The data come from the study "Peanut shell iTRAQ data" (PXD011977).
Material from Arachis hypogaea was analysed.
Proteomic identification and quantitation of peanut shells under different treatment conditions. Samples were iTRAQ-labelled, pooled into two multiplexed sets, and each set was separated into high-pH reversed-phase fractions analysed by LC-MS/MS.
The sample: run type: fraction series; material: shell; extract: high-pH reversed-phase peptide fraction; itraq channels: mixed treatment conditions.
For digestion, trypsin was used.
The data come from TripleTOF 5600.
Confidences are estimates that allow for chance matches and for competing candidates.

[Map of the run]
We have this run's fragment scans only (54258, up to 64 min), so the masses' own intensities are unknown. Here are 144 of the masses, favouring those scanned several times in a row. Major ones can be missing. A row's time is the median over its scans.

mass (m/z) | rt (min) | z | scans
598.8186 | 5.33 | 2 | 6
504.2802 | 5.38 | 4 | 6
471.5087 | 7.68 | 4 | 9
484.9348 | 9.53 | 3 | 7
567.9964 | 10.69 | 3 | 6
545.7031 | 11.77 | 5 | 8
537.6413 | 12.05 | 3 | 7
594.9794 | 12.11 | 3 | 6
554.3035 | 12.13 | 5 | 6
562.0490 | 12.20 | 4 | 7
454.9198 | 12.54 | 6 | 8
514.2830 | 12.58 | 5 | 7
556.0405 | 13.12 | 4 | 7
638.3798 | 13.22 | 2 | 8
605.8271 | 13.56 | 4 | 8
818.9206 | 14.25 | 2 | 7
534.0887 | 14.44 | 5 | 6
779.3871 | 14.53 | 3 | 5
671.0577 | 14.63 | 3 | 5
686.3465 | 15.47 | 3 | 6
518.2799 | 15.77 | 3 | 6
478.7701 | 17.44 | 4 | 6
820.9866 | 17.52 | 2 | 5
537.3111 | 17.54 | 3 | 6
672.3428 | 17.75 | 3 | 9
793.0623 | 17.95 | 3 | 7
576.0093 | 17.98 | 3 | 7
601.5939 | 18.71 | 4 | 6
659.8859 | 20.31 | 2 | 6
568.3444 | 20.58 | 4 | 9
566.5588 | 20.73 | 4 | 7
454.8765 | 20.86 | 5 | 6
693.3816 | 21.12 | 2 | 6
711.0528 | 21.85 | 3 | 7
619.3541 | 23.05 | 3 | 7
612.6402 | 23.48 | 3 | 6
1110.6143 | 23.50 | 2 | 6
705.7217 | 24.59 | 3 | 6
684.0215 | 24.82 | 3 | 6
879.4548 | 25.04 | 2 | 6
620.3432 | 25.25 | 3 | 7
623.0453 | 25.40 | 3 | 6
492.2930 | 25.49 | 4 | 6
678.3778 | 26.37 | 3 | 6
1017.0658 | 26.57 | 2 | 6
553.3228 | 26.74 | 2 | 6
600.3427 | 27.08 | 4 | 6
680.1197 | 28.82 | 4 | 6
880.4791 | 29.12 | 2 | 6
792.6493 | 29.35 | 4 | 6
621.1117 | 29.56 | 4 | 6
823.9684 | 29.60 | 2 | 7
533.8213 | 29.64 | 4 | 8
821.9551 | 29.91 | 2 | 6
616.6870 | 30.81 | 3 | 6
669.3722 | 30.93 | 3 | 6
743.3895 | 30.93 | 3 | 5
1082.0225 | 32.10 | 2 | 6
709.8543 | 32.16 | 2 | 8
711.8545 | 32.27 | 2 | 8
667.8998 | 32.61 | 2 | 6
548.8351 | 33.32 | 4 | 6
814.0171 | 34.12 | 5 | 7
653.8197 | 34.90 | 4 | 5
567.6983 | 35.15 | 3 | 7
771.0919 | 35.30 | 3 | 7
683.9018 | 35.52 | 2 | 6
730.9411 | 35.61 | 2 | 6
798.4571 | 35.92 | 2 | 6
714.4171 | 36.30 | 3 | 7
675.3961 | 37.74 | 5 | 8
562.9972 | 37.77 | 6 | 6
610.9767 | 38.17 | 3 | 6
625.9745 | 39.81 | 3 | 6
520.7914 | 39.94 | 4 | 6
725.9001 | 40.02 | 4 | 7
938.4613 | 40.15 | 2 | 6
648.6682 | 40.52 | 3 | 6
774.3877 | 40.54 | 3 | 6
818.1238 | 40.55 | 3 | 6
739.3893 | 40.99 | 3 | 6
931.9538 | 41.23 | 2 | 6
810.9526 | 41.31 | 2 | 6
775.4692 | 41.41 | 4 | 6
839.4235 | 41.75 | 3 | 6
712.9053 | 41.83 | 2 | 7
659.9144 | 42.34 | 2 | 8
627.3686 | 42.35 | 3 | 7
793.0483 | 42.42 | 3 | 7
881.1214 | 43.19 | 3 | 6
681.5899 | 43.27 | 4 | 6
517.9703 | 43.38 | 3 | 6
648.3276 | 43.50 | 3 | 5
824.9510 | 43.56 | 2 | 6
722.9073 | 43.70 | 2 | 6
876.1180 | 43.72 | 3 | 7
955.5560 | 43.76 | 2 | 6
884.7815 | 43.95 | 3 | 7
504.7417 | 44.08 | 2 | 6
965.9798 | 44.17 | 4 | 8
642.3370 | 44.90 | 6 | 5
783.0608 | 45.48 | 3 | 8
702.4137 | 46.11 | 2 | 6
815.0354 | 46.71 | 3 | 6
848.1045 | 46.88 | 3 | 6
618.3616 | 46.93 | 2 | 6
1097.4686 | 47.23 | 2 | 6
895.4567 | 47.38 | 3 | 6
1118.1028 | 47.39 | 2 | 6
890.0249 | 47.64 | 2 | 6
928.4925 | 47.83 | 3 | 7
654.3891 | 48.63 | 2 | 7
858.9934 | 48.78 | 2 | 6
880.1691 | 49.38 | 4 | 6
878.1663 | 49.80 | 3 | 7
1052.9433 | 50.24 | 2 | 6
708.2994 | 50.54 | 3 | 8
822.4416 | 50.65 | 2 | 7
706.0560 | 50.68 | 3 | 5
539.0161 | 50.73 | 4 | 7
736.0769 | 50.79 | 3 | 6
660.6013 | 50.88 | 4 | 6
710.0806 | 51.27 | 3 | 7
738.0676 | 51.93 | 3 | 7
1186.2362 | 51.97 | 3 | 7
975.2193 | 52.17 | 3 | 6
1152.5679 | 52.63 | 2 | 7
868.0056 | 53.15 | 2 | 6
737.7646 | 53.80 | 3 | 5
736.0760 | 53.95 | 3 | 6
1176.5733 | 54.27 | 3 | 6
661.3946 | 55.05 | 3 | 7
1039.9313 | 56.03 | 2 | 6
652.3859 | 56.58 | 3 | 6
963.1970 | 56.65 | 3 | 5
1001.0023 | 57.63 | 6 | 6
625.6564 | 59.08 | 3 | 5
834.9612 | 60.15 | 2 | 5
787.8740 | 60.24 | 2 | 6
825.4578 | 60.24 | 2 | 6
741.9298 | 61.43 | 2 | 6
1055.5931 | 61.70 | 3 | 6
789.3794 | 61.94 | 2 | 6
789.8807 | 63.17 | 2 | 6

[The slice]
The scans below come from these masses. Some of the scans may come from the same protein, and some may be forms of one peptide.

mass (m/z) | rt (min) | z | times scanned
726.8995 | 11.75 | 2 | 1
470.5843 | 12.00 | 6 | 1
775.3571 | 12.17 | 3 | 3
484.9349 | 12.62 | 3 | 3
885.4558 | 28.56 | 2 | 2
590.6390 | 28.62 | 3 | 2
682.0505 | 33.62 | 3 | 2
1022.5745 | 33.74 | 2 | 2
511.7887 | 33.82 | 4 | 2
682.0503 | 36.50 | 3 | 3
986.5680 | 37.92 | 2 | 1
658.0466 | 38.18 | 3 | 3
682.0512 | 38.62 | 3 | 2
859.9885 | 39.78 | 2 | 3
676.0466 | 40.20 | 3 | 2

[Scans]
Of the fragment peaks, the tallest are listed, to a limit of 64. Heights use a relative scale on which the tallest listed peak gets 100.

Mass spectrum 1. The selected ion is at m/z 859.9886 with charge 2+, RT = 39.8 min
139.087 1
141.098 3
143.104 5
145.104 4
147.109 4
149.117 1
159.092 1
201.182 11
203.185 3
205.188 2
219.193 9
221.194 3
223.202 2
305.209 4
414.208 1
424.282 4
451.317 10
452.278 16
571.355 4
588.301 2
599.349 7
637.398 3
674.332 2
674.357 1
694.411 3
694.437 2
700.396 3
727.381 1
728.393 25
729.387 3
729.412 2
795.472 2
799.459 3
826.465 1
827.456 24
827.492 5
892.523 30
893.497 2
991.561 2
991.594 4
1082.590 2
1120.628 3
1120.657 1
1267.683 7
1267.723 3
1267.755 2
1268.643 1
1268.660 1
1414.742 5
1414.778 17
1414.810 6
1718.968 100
Annotated peaks:
- y1, 451.317
- y2, 637.398
- y3, 694.411
- y4, 795.472
- y5, 892.523
- y6, 991.594
- y7, 1120.628
- y8, 1267.683
- b1, 452.278
- b2, 599.349
- b3, 728.393
- b4, 827.456
- b7, 1082.590
- b8, 1268.660
- a1, 424.282
- a2, 571.355
- a3, 700.396
- parent, 1718.968
- imm W, 159.092
Top candidate: (itraq8)-FFEVPTGWK(itraq8)
Probability correct: 99%
Alternatives: none close

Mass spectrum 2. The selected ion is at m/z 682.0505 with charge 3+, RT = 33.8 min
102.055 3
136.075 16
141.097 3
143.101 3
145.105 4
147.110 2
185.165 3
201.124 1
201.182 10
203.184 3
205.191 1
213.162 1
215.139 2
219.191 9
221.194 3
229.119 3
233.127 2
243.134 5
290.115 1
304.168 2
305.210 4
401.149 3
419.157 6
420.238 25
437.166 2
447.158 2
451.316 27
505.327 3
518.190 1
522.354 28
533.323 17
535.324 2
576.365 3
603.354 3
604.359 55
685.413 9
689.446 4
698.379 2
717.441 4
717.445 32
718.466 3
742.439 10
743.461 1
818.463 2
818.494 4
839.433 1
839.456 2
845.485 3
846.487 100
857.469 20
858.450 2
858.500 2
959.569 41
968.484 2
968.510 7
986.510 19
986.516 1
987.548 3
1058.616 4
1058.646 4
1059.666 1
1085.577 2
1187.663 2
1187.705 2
Annotated peaks:
- y1, 451.316
- y2, 522.354
- y3, 685.413
- y4, 742.439
- y5, 857.469
- y6, 986.510
- y7, 1085.577
- b1, 420.238
- b2, 533.323
- b3, 604.359
- b4, 717.445
- b5, 846.487
- b6, 959.569
- b7, 1058.646
- a2, 505.327
- a3, 576.365
- a4, 689.446
- a5, 818.494
- int. VE-28, 201.124
- int. LE-28, 215.139
- int. VE, 229.119
- int. LE, 243.134
- imm E, 102.055
- imm Y, 136.075
- whole tag, 305.210
Top candidate: (itraq8)-DLALELVEN(deam)GYAK(itraq8)
Probability correct: 99%
Alternatives: none close

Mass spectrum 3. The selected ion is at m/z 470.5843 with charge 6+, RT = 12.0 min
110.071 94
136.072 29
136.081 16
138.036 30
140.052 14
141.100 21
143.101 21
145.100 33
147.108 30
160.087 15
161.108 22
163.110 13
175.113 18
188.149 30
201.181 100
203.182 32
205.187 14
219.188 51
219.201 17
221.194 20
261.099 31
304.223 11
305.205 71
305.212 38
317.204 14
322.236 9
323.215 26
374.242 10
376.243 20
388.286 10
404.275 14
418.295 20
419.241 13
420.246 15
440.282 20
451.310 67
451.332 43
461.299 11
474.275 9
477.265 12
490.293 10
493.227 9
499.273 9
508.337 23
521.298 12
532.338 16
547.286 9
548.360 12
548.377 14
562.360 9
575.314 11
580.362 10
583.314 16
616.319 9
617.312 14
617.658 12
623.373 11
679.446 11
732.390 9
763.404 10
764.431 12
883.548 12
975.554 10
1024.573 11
Annotated peaks: nothing assigned
Top candidate: none found

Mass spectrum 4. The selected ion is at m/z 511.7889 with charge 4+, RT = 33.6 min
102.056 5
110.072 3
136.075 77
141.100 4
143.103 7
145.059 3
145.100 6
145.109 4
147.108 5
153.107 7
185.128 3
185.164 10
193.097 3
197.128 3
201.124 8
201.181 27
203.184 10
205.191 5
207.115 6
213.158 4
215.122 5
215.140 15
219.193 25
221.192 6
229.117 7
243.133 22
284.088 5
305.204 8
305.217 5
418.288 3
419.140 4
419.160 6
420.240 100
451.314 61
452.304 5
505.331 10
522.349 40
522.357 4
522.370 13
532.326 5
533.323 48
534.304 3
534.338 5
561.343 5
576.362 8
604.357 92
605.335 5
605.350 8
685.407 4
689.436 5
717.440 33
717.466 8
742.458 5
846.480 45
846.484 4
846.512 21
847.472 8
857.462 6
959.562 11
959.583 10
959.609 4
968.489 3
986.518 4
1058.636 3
Same neutral mass as scan 2, in a different charge state and at about the same time. Recurring here: that scan's b5, b6, b7, y1, y2, y3, y5 and y6.
Annotated peaks:
- y1, 451.314
- y2, 522.357
- y3, 685.407
- y5, 857.462
- y6, 986.518
- b1, 420.240
- b2, 533.323
- b3, 604.357
- b4, 717.440
- b5, 846.484
- b6, 959.562
- b7, 1058.636
- y6-18, 968.489
- a2, 505.331
- a3, 576.362
- int. LA, 185.128
- int. LV-28, 185.164
- int. VE-28, 201.124
- int. LV, 213.158
- int. LE-28, 215.140
- int. VE, 229.117
- int. LE, 243.133
- imm E, 102.056
- imm Y, 136.075
Top candidate: (itraq8)-DLALELVEN(deam)GYAK(itraq8)
Probability correct: 98%
Alternatives: none close

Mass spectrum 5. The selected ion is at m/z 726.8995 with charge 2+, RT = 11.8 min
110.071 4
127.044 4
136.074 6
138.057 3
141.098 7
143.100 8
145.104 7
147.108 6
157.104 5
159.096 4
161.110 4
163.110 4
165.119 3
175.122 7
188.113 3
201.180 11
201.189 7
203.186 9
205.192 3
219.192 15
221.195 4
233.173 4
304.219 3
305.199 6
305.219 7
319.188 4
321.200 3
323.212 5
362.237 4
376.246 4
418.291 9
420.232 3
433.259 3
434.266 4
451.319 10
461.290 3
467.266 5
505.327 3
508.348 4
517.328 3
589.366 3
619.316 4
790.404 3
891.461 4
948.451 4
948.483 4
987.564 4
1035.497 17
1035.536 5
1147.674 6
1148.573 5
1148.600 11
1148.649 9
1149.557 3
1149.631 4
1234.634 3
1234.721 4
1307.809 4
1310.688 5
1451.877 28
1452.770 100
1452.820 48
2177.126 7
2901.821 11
Annotated peaks:
- y1, 175.122
- y8, 790.404
- y9, 891.461
- y10, 948.483
- y11, 1035.497
- b1, 418.291
- b2, 505.327
Top candidate: (itraq8)-LSGTGSEGATIR
Probability correct: 90%
Alternatives: none close

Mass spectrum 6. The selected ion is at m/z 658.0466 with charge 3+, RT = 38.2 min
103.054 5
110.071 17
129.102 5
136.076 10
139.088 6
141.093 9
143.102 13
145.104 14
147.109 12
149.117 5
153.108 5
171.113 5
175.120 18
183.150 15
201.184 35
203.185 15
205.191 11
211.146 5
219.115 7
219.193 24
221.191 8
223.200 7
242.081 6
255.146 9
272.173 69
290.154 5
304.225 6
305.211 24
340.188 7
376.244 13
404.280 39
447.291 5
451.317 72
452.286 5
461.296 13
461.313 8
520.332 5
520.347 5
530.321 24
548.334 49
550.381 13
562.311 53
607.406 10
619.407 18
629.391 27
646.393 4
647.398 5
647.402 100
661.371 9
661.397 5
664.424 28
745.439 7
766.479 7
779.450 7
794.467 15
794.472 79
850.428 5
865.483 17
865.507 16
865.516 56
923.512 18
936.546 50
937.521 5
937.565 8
Annotated peaks:
- y1, 451.317
- y2, 550.381
- y3, 607.406
- y4, 664.424
- y5, 779.450
- y7, 923.512
- b1, 404.280
- b2, 461.296
- b3, 548.334
- b4, 647.402
- b5, 794.472
- b6, 865.507
- b7, 936.546
- b3-18, 530.321
- b4-18, 629.391
- a3, 520.332
- a4, 619.407
- a5, 766.479
- int. LG, 171.113
- whole tag, 305.211
Top candidate: (itraq8)-VGSVFAALGSDGGVK(itraq8)
Probability correct: 99%
Alternatives: none close

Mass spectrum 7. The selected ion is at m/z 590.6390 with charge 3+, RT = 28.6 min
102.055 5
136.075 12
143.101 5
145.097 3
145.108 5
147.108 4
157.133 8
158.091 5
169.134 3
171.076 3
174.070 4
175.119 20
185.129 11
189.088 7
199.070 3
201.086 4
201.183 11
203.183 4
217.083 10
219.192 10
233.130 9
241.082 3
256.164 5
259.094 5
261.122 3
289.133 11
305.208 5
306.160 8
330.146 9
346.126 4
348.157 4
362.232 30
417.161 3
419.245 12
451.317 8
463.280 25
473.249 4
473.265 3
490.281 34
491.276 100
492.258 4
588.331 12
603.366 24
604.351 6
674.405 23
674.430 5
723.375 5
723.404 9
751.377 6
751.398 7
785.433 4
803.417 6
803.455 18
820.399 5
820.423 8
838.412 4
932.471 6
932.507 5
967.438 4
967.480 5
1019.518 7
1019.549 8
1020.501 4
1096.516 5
Annotated peaks:
- y1, 175.119
- y2, 306.160
- y3, 419.245
- y4, 490.281
- y5, 603.366
- y6, 674.405
- y7, 803.455
- y8, 932.471
- y9, 1019.518
- b1, 362.232
- b2, 491.276
- b3, 588.331
- b4, 751.398
- b5, 838.412
- b6, 967.480
- b7, 1096.516
- y1-17, 158.091
- y2-17, 289.133
- y4-17, 473.249
- y7-18, 785.433
- b2-18, 473.265
- b5-18, 820.423
- a2, 463.280
- a4, 723.404
- int. AI-28, 157.133
- int. AI, 185.129
- int. SE-28, 189.088
- int. SE-18, 199.070
- int. EA, 201.086
- int. SE, 217.083
- int. PY-28, 233.130
- int. EE-18, 241.082
- int. AIA, 256.164
- int. EE, 259.094
- int. PY, 261.122
- int. PYS-18, 330.146
- int. SEE, 346.126
- int. PYS, 348.157
- int. SEEA, 417.161
- imm E, 102.055
- imm Y, 136.075
Top candidate: (itraq8)-GEPYSEEAIALMR
Probability correct: 99%
Alternatives: none close

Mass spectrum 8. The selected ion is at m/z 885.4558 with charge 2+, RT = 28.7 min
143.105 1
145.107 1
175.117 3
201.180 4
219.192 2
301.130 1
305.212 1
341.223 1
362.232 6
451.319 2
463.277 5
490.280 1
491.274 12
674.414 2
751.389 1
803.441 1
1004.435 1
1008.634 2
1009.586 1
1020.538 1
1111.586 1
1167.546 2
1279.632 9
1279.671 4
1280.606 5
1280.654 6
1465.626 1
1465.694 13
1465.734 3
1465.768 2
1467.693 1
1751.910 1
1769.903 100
The same neutral mass as scan 7, in a different charge state and at about the same time. Recurring here: that scan's b1, b2, b4, y1, y4 and y7.
Annotated peaks:
- y1, 175.117
- y4, 490.280
- y7, 803.441
- y11, 1279.632
- b1, 362.232
- b2, 491.274
- b4, 751.389
- b8, 1167.546
- a2, 463.277
- parent, 1769.903
- whole tag, 305.212
Top candidate: (itraq8)-GEPYSEEAIALMR
Probability correct: 99%
Alternatives: none close

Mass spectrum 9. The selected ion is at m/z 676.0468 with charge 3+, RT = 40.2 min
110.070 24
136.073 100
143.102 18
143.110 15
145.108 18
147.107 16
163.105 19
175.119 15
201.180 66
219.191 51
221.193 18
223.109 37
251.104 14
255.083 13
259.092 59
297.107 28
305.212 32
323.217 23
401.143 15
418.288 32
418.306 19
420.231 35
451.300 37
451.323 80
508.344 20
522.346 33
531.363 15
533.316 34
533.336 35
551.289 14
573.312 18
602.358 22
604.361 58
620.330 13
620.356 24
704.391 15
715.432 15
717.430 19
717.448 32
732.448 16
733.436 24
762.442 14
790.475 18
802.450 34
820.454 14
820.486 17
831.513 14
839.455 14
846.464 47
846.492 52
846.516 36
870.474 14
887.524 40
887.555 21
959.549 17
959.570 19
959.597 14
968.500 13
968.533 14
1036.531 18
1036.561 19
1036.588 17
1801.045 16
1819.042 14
Relative to scan 4, the neutral mass is about 18.01 Da lighter. The peaks in common include scan 4's b2, b3, b4, b5, b6, y1 and y2. Shifted by that mass: that scan's y5 to 839.455, y6 to 968.500.
Annotated peaks:
- y1, 451.323
- y2, 522.346
- y5, 839.455
- y5^2, 420.231
- y6, 968.500
- b2, 533.316
- b3, 604.361
- b4, 717.448
- b5, 846.492
- b6, 959.570
- imm Y, 136.073
- whole tag, 305.212
Top candidate: (itraq8)-DLALELVEN(-nh3)GYAK(itraq8)
Probability correct: 70%
Alternatives: anything else, 30%

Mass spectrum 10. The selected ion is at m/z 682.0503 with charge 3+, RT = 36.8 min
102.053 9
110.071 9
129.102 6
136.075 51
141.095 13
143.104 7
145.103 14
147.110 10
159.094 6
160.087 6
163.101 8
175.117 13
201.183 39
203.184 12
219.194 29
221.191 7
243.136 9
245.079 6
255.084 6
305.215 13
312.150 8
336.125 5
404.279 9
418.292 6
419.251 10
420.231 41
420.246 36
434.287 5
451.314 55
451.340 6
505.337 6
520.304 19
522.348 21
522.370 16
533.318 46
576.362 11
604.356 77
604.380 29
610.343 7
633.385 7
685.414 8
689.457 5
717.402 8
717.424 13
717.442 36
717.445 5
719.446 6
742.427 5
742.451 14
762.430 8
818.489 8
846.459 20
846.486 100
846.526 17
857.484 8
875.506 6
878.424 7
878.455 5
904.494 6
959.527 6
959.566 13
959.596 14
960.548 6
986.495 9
The same precursor as scan 2, but 3 min later. Recurring here: that scan's b4, b5, b6, y1, y2, y3, y4 and y6.
Annotated peaks:
- y1, 451.314
- y2, 522.348
- y3, 685.414
- y4, 742.451
- y6, 986.495
- b1, 420.246
- b2, 533.318
- b3, 604.356
- b4, 717.445
- b5, 846.486
- b6, 959.566
- y1-17, 434.287
- a2, 505.337
- a3, 576.362
- a5, 818.489
- imm E, 102.053
- imm Y, 136.075
Top candidate: (itraq8)-DLALELVEN(deam)GYAK(itraq8)
Probability correct: 90%
Alternatives: none close

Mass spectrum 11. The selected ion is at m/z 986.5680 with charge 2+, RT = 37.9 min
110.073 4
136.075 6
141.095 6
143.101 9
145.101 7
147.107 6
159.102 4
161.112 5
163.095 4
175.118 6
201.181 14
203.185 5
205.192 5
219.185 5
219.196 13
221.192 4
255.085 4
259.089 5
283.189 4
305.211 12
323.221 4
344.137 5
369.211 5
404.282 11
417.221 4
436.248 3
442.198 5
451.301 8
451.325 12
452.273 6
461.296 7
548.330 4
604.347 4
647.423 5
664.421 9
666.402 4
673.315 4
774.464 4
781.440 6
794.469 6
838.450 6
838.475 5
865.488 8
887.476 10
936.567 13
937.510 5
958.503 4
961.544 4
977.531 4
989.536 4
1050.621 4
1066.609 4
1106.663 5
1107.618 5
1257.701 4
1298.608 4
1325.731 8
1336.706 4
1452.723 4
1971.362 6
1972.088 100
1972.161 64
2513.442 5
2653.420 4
The same neutral mass as scan 6, at another charge and at about the same time. Recurring here: scan 6's b1, b2, b3, b5, y1 and y4.
Annotated peaks:
- y1, 451.325
- y4, 664.421
- y9, 1107.618
- y11, 1325.731
- b1, 404.282
- b2, 461.296
- b3, 548.330
- b5, 794.469
- b9, 1106.663
- whole tag, 305.211
Top candidate: (itraq8)-VGSVFAALGSDGGVK(itraq8)
Probability correct: 90%
Alternatives: none close

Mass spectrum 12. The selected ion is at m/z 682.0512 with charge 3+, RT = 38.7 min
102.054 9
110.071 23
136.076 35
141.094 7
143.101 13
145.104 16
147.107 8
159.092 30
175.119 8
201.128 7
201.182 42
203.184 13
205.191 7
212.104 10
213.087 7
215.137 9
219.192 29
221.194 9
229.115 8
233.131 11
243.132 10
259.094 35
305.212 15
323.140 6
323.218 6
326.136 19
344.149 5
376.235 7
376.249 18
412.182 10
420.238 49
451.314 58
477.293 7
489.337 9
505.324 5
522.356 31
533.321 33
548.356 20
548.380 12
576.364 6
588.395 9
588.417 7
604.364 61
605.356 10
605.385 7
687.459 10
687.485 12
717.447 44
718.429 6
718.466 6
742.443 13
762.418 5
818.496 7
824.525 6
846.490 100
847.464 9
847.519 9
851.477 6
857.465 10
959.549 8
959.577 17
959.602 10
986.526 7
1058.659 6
The same precursor as scan 2, but 5 min later. The peaks in common include scan 2's b5, b6, b7, y1, y2, y4, y5 and y6.
Annotated peaks:
- y1, 451.314
- y2, 522.356
- y4, 742.443
- y5, 857.465
- y6, 986.526
- b1, 420.238
- b2, 533.321
- b3, 604.364
- b4, 717.447
- b5, 846.490
- b6, 959.577
- b7, 1058.659
- a2, 505.324
- a3, 576.364
- a5, 818.496
- int. LE, 243.132
- int. VEN(deam)-18, 326.136
- int. VEN(deam), 344.149
- imm E, 102.054
- imm Y, 136.076
- whole tag, 305.212
Top candidate: (itraq8)-DLALELVEN(deam)GYAK(itraq8)
Probability correct: 90%
Alternatives: none close

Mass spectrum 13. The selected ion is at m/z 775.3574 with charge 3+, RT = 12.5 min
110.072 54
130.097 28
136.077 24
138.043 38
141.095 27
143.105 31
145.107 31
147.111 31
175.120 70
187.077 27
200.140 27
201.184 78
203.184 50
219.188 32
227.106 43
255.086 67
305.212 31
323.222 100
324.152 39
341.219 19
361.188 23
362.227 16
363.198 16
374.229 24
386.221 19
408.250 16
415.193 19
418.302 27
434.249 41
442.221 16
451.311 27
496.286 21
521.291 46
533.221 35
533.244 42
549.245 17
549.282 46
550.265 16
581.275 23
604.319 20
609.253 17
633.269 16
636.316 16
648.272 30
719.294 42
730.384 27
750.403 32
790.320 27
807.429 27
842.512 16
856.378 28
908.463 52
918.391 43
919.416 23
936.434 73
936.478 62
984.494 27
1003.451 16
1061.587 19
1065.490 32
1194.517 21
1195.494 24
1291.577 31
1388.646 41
Annotated peaks:
- y1, 175.120
- y3, 361.188
- y5, 533.221
- y6, 648.272
- y7, 719.294
- y8, 790.320
- y10, 918.391
- y11, 1065.490
- y11^2, 533.244
- y12, 1194.517
- y13, 1291.577
- b2, 521.291
- b4, 750.403
- b5, 807.429
- b6, 936.478
- b3-18, 604.319
- b6-17, 919.416
- b10-18, 1388.646
Top candidate: (itraq8)-SETQGEPPEFGAAADGDADR
Probability correct: 99%
Alternatives: none close

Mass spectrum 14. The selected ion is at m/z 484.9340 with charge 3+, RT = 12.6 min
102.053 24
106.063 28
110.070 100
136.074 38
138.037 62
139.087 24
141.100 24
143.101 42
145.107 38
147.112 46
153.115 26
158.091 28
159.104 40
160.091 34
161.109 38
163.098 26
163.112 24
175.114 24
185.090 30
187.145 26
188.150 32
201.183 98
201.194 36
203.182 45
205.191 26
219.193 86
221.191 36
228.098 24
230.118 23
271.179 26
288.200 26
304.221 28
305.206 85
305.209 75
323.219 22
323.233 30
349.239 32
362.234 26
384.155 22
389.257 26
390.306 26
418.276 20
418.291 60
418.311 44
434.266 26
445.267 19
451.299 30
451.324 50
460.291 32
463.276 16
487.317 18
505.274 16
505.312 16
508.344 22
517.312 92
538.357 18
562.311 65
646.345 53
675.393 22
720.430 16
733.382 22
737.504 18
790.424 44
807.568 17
Annotated peaks:
- y2, 288.200
- y3, 389.257
- y4, 460.291
- y5, 517.312
- y6, 646.345
- y7, 733.382
- b1, 418.291
- b5, 720.430
- y1-17, 158.091
- y2-17, 271.179
- b2-18, 487.317
- a1, 390.306
Top candidate: (itraq8)-LSGTGSEGATIR
Probability correct: 99%
Alternatives: none close

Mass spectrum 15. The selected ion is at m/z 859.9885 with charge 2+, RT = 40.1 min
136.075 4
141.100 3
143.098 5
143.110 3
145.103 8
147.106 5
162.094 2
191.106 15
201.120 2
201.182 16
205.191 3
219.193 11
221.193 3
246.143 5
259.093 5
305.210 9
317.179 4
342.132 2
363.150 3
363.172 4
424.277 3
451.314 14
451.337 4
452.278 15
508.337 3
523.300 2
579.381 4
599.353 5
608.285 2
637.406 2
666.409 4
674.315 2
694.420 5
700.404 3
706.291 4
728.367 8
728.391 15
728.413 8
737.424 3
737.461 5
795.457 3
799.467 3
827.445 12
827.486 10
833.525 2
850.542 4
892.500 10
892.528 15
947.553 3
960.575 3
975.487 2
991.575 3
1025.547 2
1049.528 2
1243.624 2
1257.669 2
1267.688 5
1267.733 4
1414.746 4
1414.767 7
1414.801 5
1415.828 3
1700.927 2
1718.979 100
Same precursor as scan 1 and at about the same time. The peaks in common include that scan's b4, y1, y2, y3, y4, y5, y6 and y8.
Annotated peaks:
- y1, 451.314
- y2, 637.406
- y3, 694.420
- y4, 795.457
- y5, 892.528
- y6, 991.575
- y8, 1267.688
- b1, 452.278
- b2, 599.353
- b3, 728.391
- b4, 827.445
- b6, 1025.547
- a1, 424.277
- a3, 700.404
- whole tag, 305.210
Top candidate: (itraq8)-FFEVPTGWK(itraq8)
Probability correct: 99%
Alternatives: none close

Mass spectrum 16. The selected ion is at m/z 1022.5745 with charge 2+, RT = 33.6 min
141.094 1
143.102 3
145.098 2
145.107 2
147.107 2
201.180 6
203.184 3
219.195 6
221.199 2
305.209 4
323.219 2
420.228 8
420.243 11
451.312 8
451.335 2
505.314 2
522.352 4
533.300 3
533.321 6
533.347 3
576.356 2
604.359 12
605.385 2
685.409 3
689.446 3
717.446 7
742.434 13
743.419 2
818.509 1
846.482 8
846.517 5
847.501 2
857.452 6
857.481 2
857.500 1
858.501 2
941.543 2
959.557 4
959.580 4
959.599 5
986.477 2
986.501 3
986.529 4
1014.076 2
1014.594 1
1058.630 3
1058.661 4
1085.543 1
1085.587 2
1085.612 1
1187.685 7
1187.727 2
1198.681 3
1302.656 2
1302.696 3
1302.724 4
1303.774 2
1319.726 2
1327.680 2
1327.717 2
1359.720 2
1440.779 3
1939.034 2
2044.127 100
Same neutral mass as scan 12, at another charge, but 5 min earlier. The peaks in common include that scan's b3, b4, b5, b6, y1, y2, y4 and y5.
Annotated peaks:
- y1, 451.312
- y2, 522.352
- y3, 685.409
- y4, 742.434
- y5, 857.481
- y6, 986.501
- y7, 1085.587
- y8, 1198.681
- y9, 1327.717
- y10, 1440.779
- b1, 420.243
- b2, 533.321
- b3, 604.359
- b4, 717.446
- b5, 846.482
- b6, 959.580
- b7, 1058.630
- b8, 1187.685
- b9, 1302.696
- b10, 1359.720
- b6-18, 941.543
- a3, 576.356
- a4, 689.446
- parent-17^2, 1014.076
- parent, 2044.127
- whole tag, 305.209
Top candidate: (itraq8)-DLALELVEN(deam)GYAK(itraq8)
Probability correct: 99%
Alternatives: none close

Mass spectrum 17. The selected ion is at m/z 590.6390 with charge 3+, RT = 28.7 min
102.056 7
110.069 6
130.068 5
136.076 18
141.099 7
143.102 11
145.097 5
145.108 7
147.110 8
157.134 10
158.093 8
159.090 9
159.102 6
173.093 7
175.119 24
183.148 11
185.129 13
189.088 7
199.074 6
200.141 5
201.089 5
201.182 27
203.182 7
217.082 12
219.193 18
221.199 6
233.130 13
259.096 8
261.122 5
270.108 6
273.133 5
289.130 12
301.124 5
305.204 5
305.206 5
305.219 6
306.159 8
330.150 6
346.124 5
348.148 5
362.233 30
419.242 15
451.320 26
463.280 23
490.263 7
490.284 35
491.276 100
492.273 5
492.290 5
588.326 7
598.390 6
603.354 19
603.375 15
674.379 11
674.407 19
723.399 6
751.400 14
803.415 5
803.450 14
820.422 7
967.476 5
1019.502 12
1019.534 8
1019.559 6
Same precursor as scan 7 and at about the same time. The peaks in common include that scan's y1, y2, y3, y4, y5, y6, y7 and y9.
Annotated peaks:
- y1, 175.119
- y2, 306.159
- y3, 419.242
- y4, 490.284
- y5, 603.375
- y6, 674.407
- y7, 803.450
- y9, 1019.534
- b1, 362.233
- b2, 491.276
- b3, 588.326
- b4, 751.400
- b6, 967.476
- y1-17, 158.093
- y2-17, 289.130
- b5-18, 820.422
- a2, 463.280
- a4, 723.399
- int. AI-28, 157.134
- int. EA-28, 173.093
- int. AI, 185.129
- int. SE-28, 189.088
- int. SE-18, 199.074
- int. EA, 201.089
- int. SE, 217.082
- int. EE, 259.096
- imm E, 102.056
- imm Y, 136.076
Top candidate: (itraq8)-GEPYSEEAIALMR
Probability correct: 99%
Alternatives: none close

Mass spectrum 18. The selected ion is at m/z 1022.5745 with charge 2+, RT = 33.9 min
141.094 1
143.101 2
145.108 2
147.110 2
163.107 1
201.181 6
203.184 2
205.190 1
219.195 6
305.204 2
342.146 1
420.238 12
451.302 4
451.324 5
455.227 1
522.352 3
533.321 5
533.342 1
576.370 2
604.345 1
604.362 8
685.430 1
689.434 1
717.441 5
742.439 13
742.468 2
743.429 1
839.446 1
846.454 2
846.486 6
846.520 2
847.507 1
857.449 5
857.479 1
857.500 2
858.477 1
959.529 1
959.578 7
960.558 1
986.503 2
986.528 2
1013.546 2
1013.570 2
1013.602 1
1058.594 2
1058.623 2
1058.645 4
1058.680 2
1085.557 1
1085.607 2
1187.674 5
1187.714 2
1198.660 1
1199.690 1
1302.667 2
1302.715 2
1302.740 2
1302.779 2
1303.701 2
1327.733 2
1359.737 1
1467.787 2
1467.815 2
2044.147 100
The same precursor as scan 16 and at about the same time. The peaks in common include that scan's b8, b9, b10, y2, y4, y5, y6 and y8.
Annotated peaks:
- y1, 451.324
- y2, 522.352
- y3, 685.430
- y4, 742.439
- y5, 857.479
- y6, 986.503
- y7, 1085.557
- y8, 1198.660
- b1, 420.238
- b2, 533.321
- b3, 604.362
- b4, 717.441
- b5, 846.486
- b6, 959.578
- b7, 1058.645
- b8, 1187.674
- b9, 1302.715
- b10, 1359.737
- a3, 576.370
- parent-18^2, 1013.570
- parent, 2044.147
Top candidate: (itraq8)-DLALELVEN(deam)GYAK(itraq8)
Probability correct: 99%
Alternatives: none close

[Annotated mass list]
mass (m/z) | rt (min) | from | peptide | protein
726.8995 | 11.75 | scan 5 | (itraq8)-LSGTGSEGATIR | phosphoglucomutase (alpha-D-glucose-1,6-bisphosphate-dependent) (A0A444Z2W0)
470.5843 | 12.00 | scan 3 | unknown | -
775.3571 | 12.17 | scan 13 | (itraq8)-SETQGEPPEFGAAADGDADR | phosphoglucomutase (alpha-D-glucose-1,6-bisphosphate-dependent) (A0A444Z2W0)
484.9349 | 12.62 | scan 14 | (itraq8)-LSGTGSEGATIR | phosphoglucomutase (alpha-D-glucose-1,6-bisphosphate-dependent) (A0A444Z2W0)
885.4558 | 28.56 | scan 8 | (itraq8)-GEPYSEEAIALMR | Ribonuclease (A0A445C1J4)
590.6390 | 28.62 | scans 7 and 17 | (itraq8)-GEPYSEEAIALMR | Ribonuclease (A0A445C1J4)
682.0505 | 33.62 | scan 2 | (itraq8)-DLALELVEN(deam)GYAK(itraq8) | Ribonuclease (A0A445C1J4)
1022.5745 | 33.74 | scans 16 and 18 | (itraq8)-DLALELVEN(deam)GYAK(itraq8) | Ribonuclease (A0A445C1J4)
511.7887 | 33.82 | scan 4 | (itraq8)-DLALELVEN(deam)GYAK(itraq8) | Ribonuclease (A0A445C1J4)
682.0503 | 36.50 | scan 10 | (itraq8)-DLALELVEN(deam)GYAK(itraq8) | Ribonuclease (A0A445C1J4)
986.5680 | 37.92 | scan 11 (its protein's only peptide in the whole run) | (itraq8)-VGSVFAALGSDGGVK(itraq8) | DUF3700 domain-containing protein (A0A445BYK5) (rests on one peptide)
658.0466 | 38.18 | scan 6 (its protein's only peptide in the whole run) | (itraq8)-VGSVFAALGSDGGVK(itraq8) | DUF3700 domain-containing protein (A0A445BYK5) (rests on one peptide)
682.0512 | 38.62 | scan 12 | (itraq8)-DLALELVEN(deam)GYAK(itraq8) | Ribonuclease (A0A445C1J4)
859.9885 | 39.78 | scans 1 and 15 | (itraq8)-FFEVPTGWK(itraq8) | phosphoglucomutase (alpha-D-glucose-1,6-bisphosphate-dependent) (A0A444Z2W0)
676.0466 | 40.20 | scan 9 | (itraq8)-DLALELVEN(-nh3)GYAK(itraq8) (uncertain) | Ribonuclease (A0A445C1J4), if the peptide is right

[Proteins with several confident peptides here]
- Scans 1, 5, 13, 14 and 15: 3 peptides of phosphoglucomutase (alpha-D-glucose-1,6-bisphosphate-dependent) (Ahy_A05g022320, A0A444Z2W0). These scans cover residues 286-305, 363-371 and 524-535 of its 582 residues.
- Scans 2, 4, 7, 8, 10, 12, 16, 17 and 18: 2 peptides of Ribonuclease (Ahy_A08g041069, A0A445C1J4). These scans cover residues 320-332 and 628-640 of its 992 residues. Scan 9 may belong here too.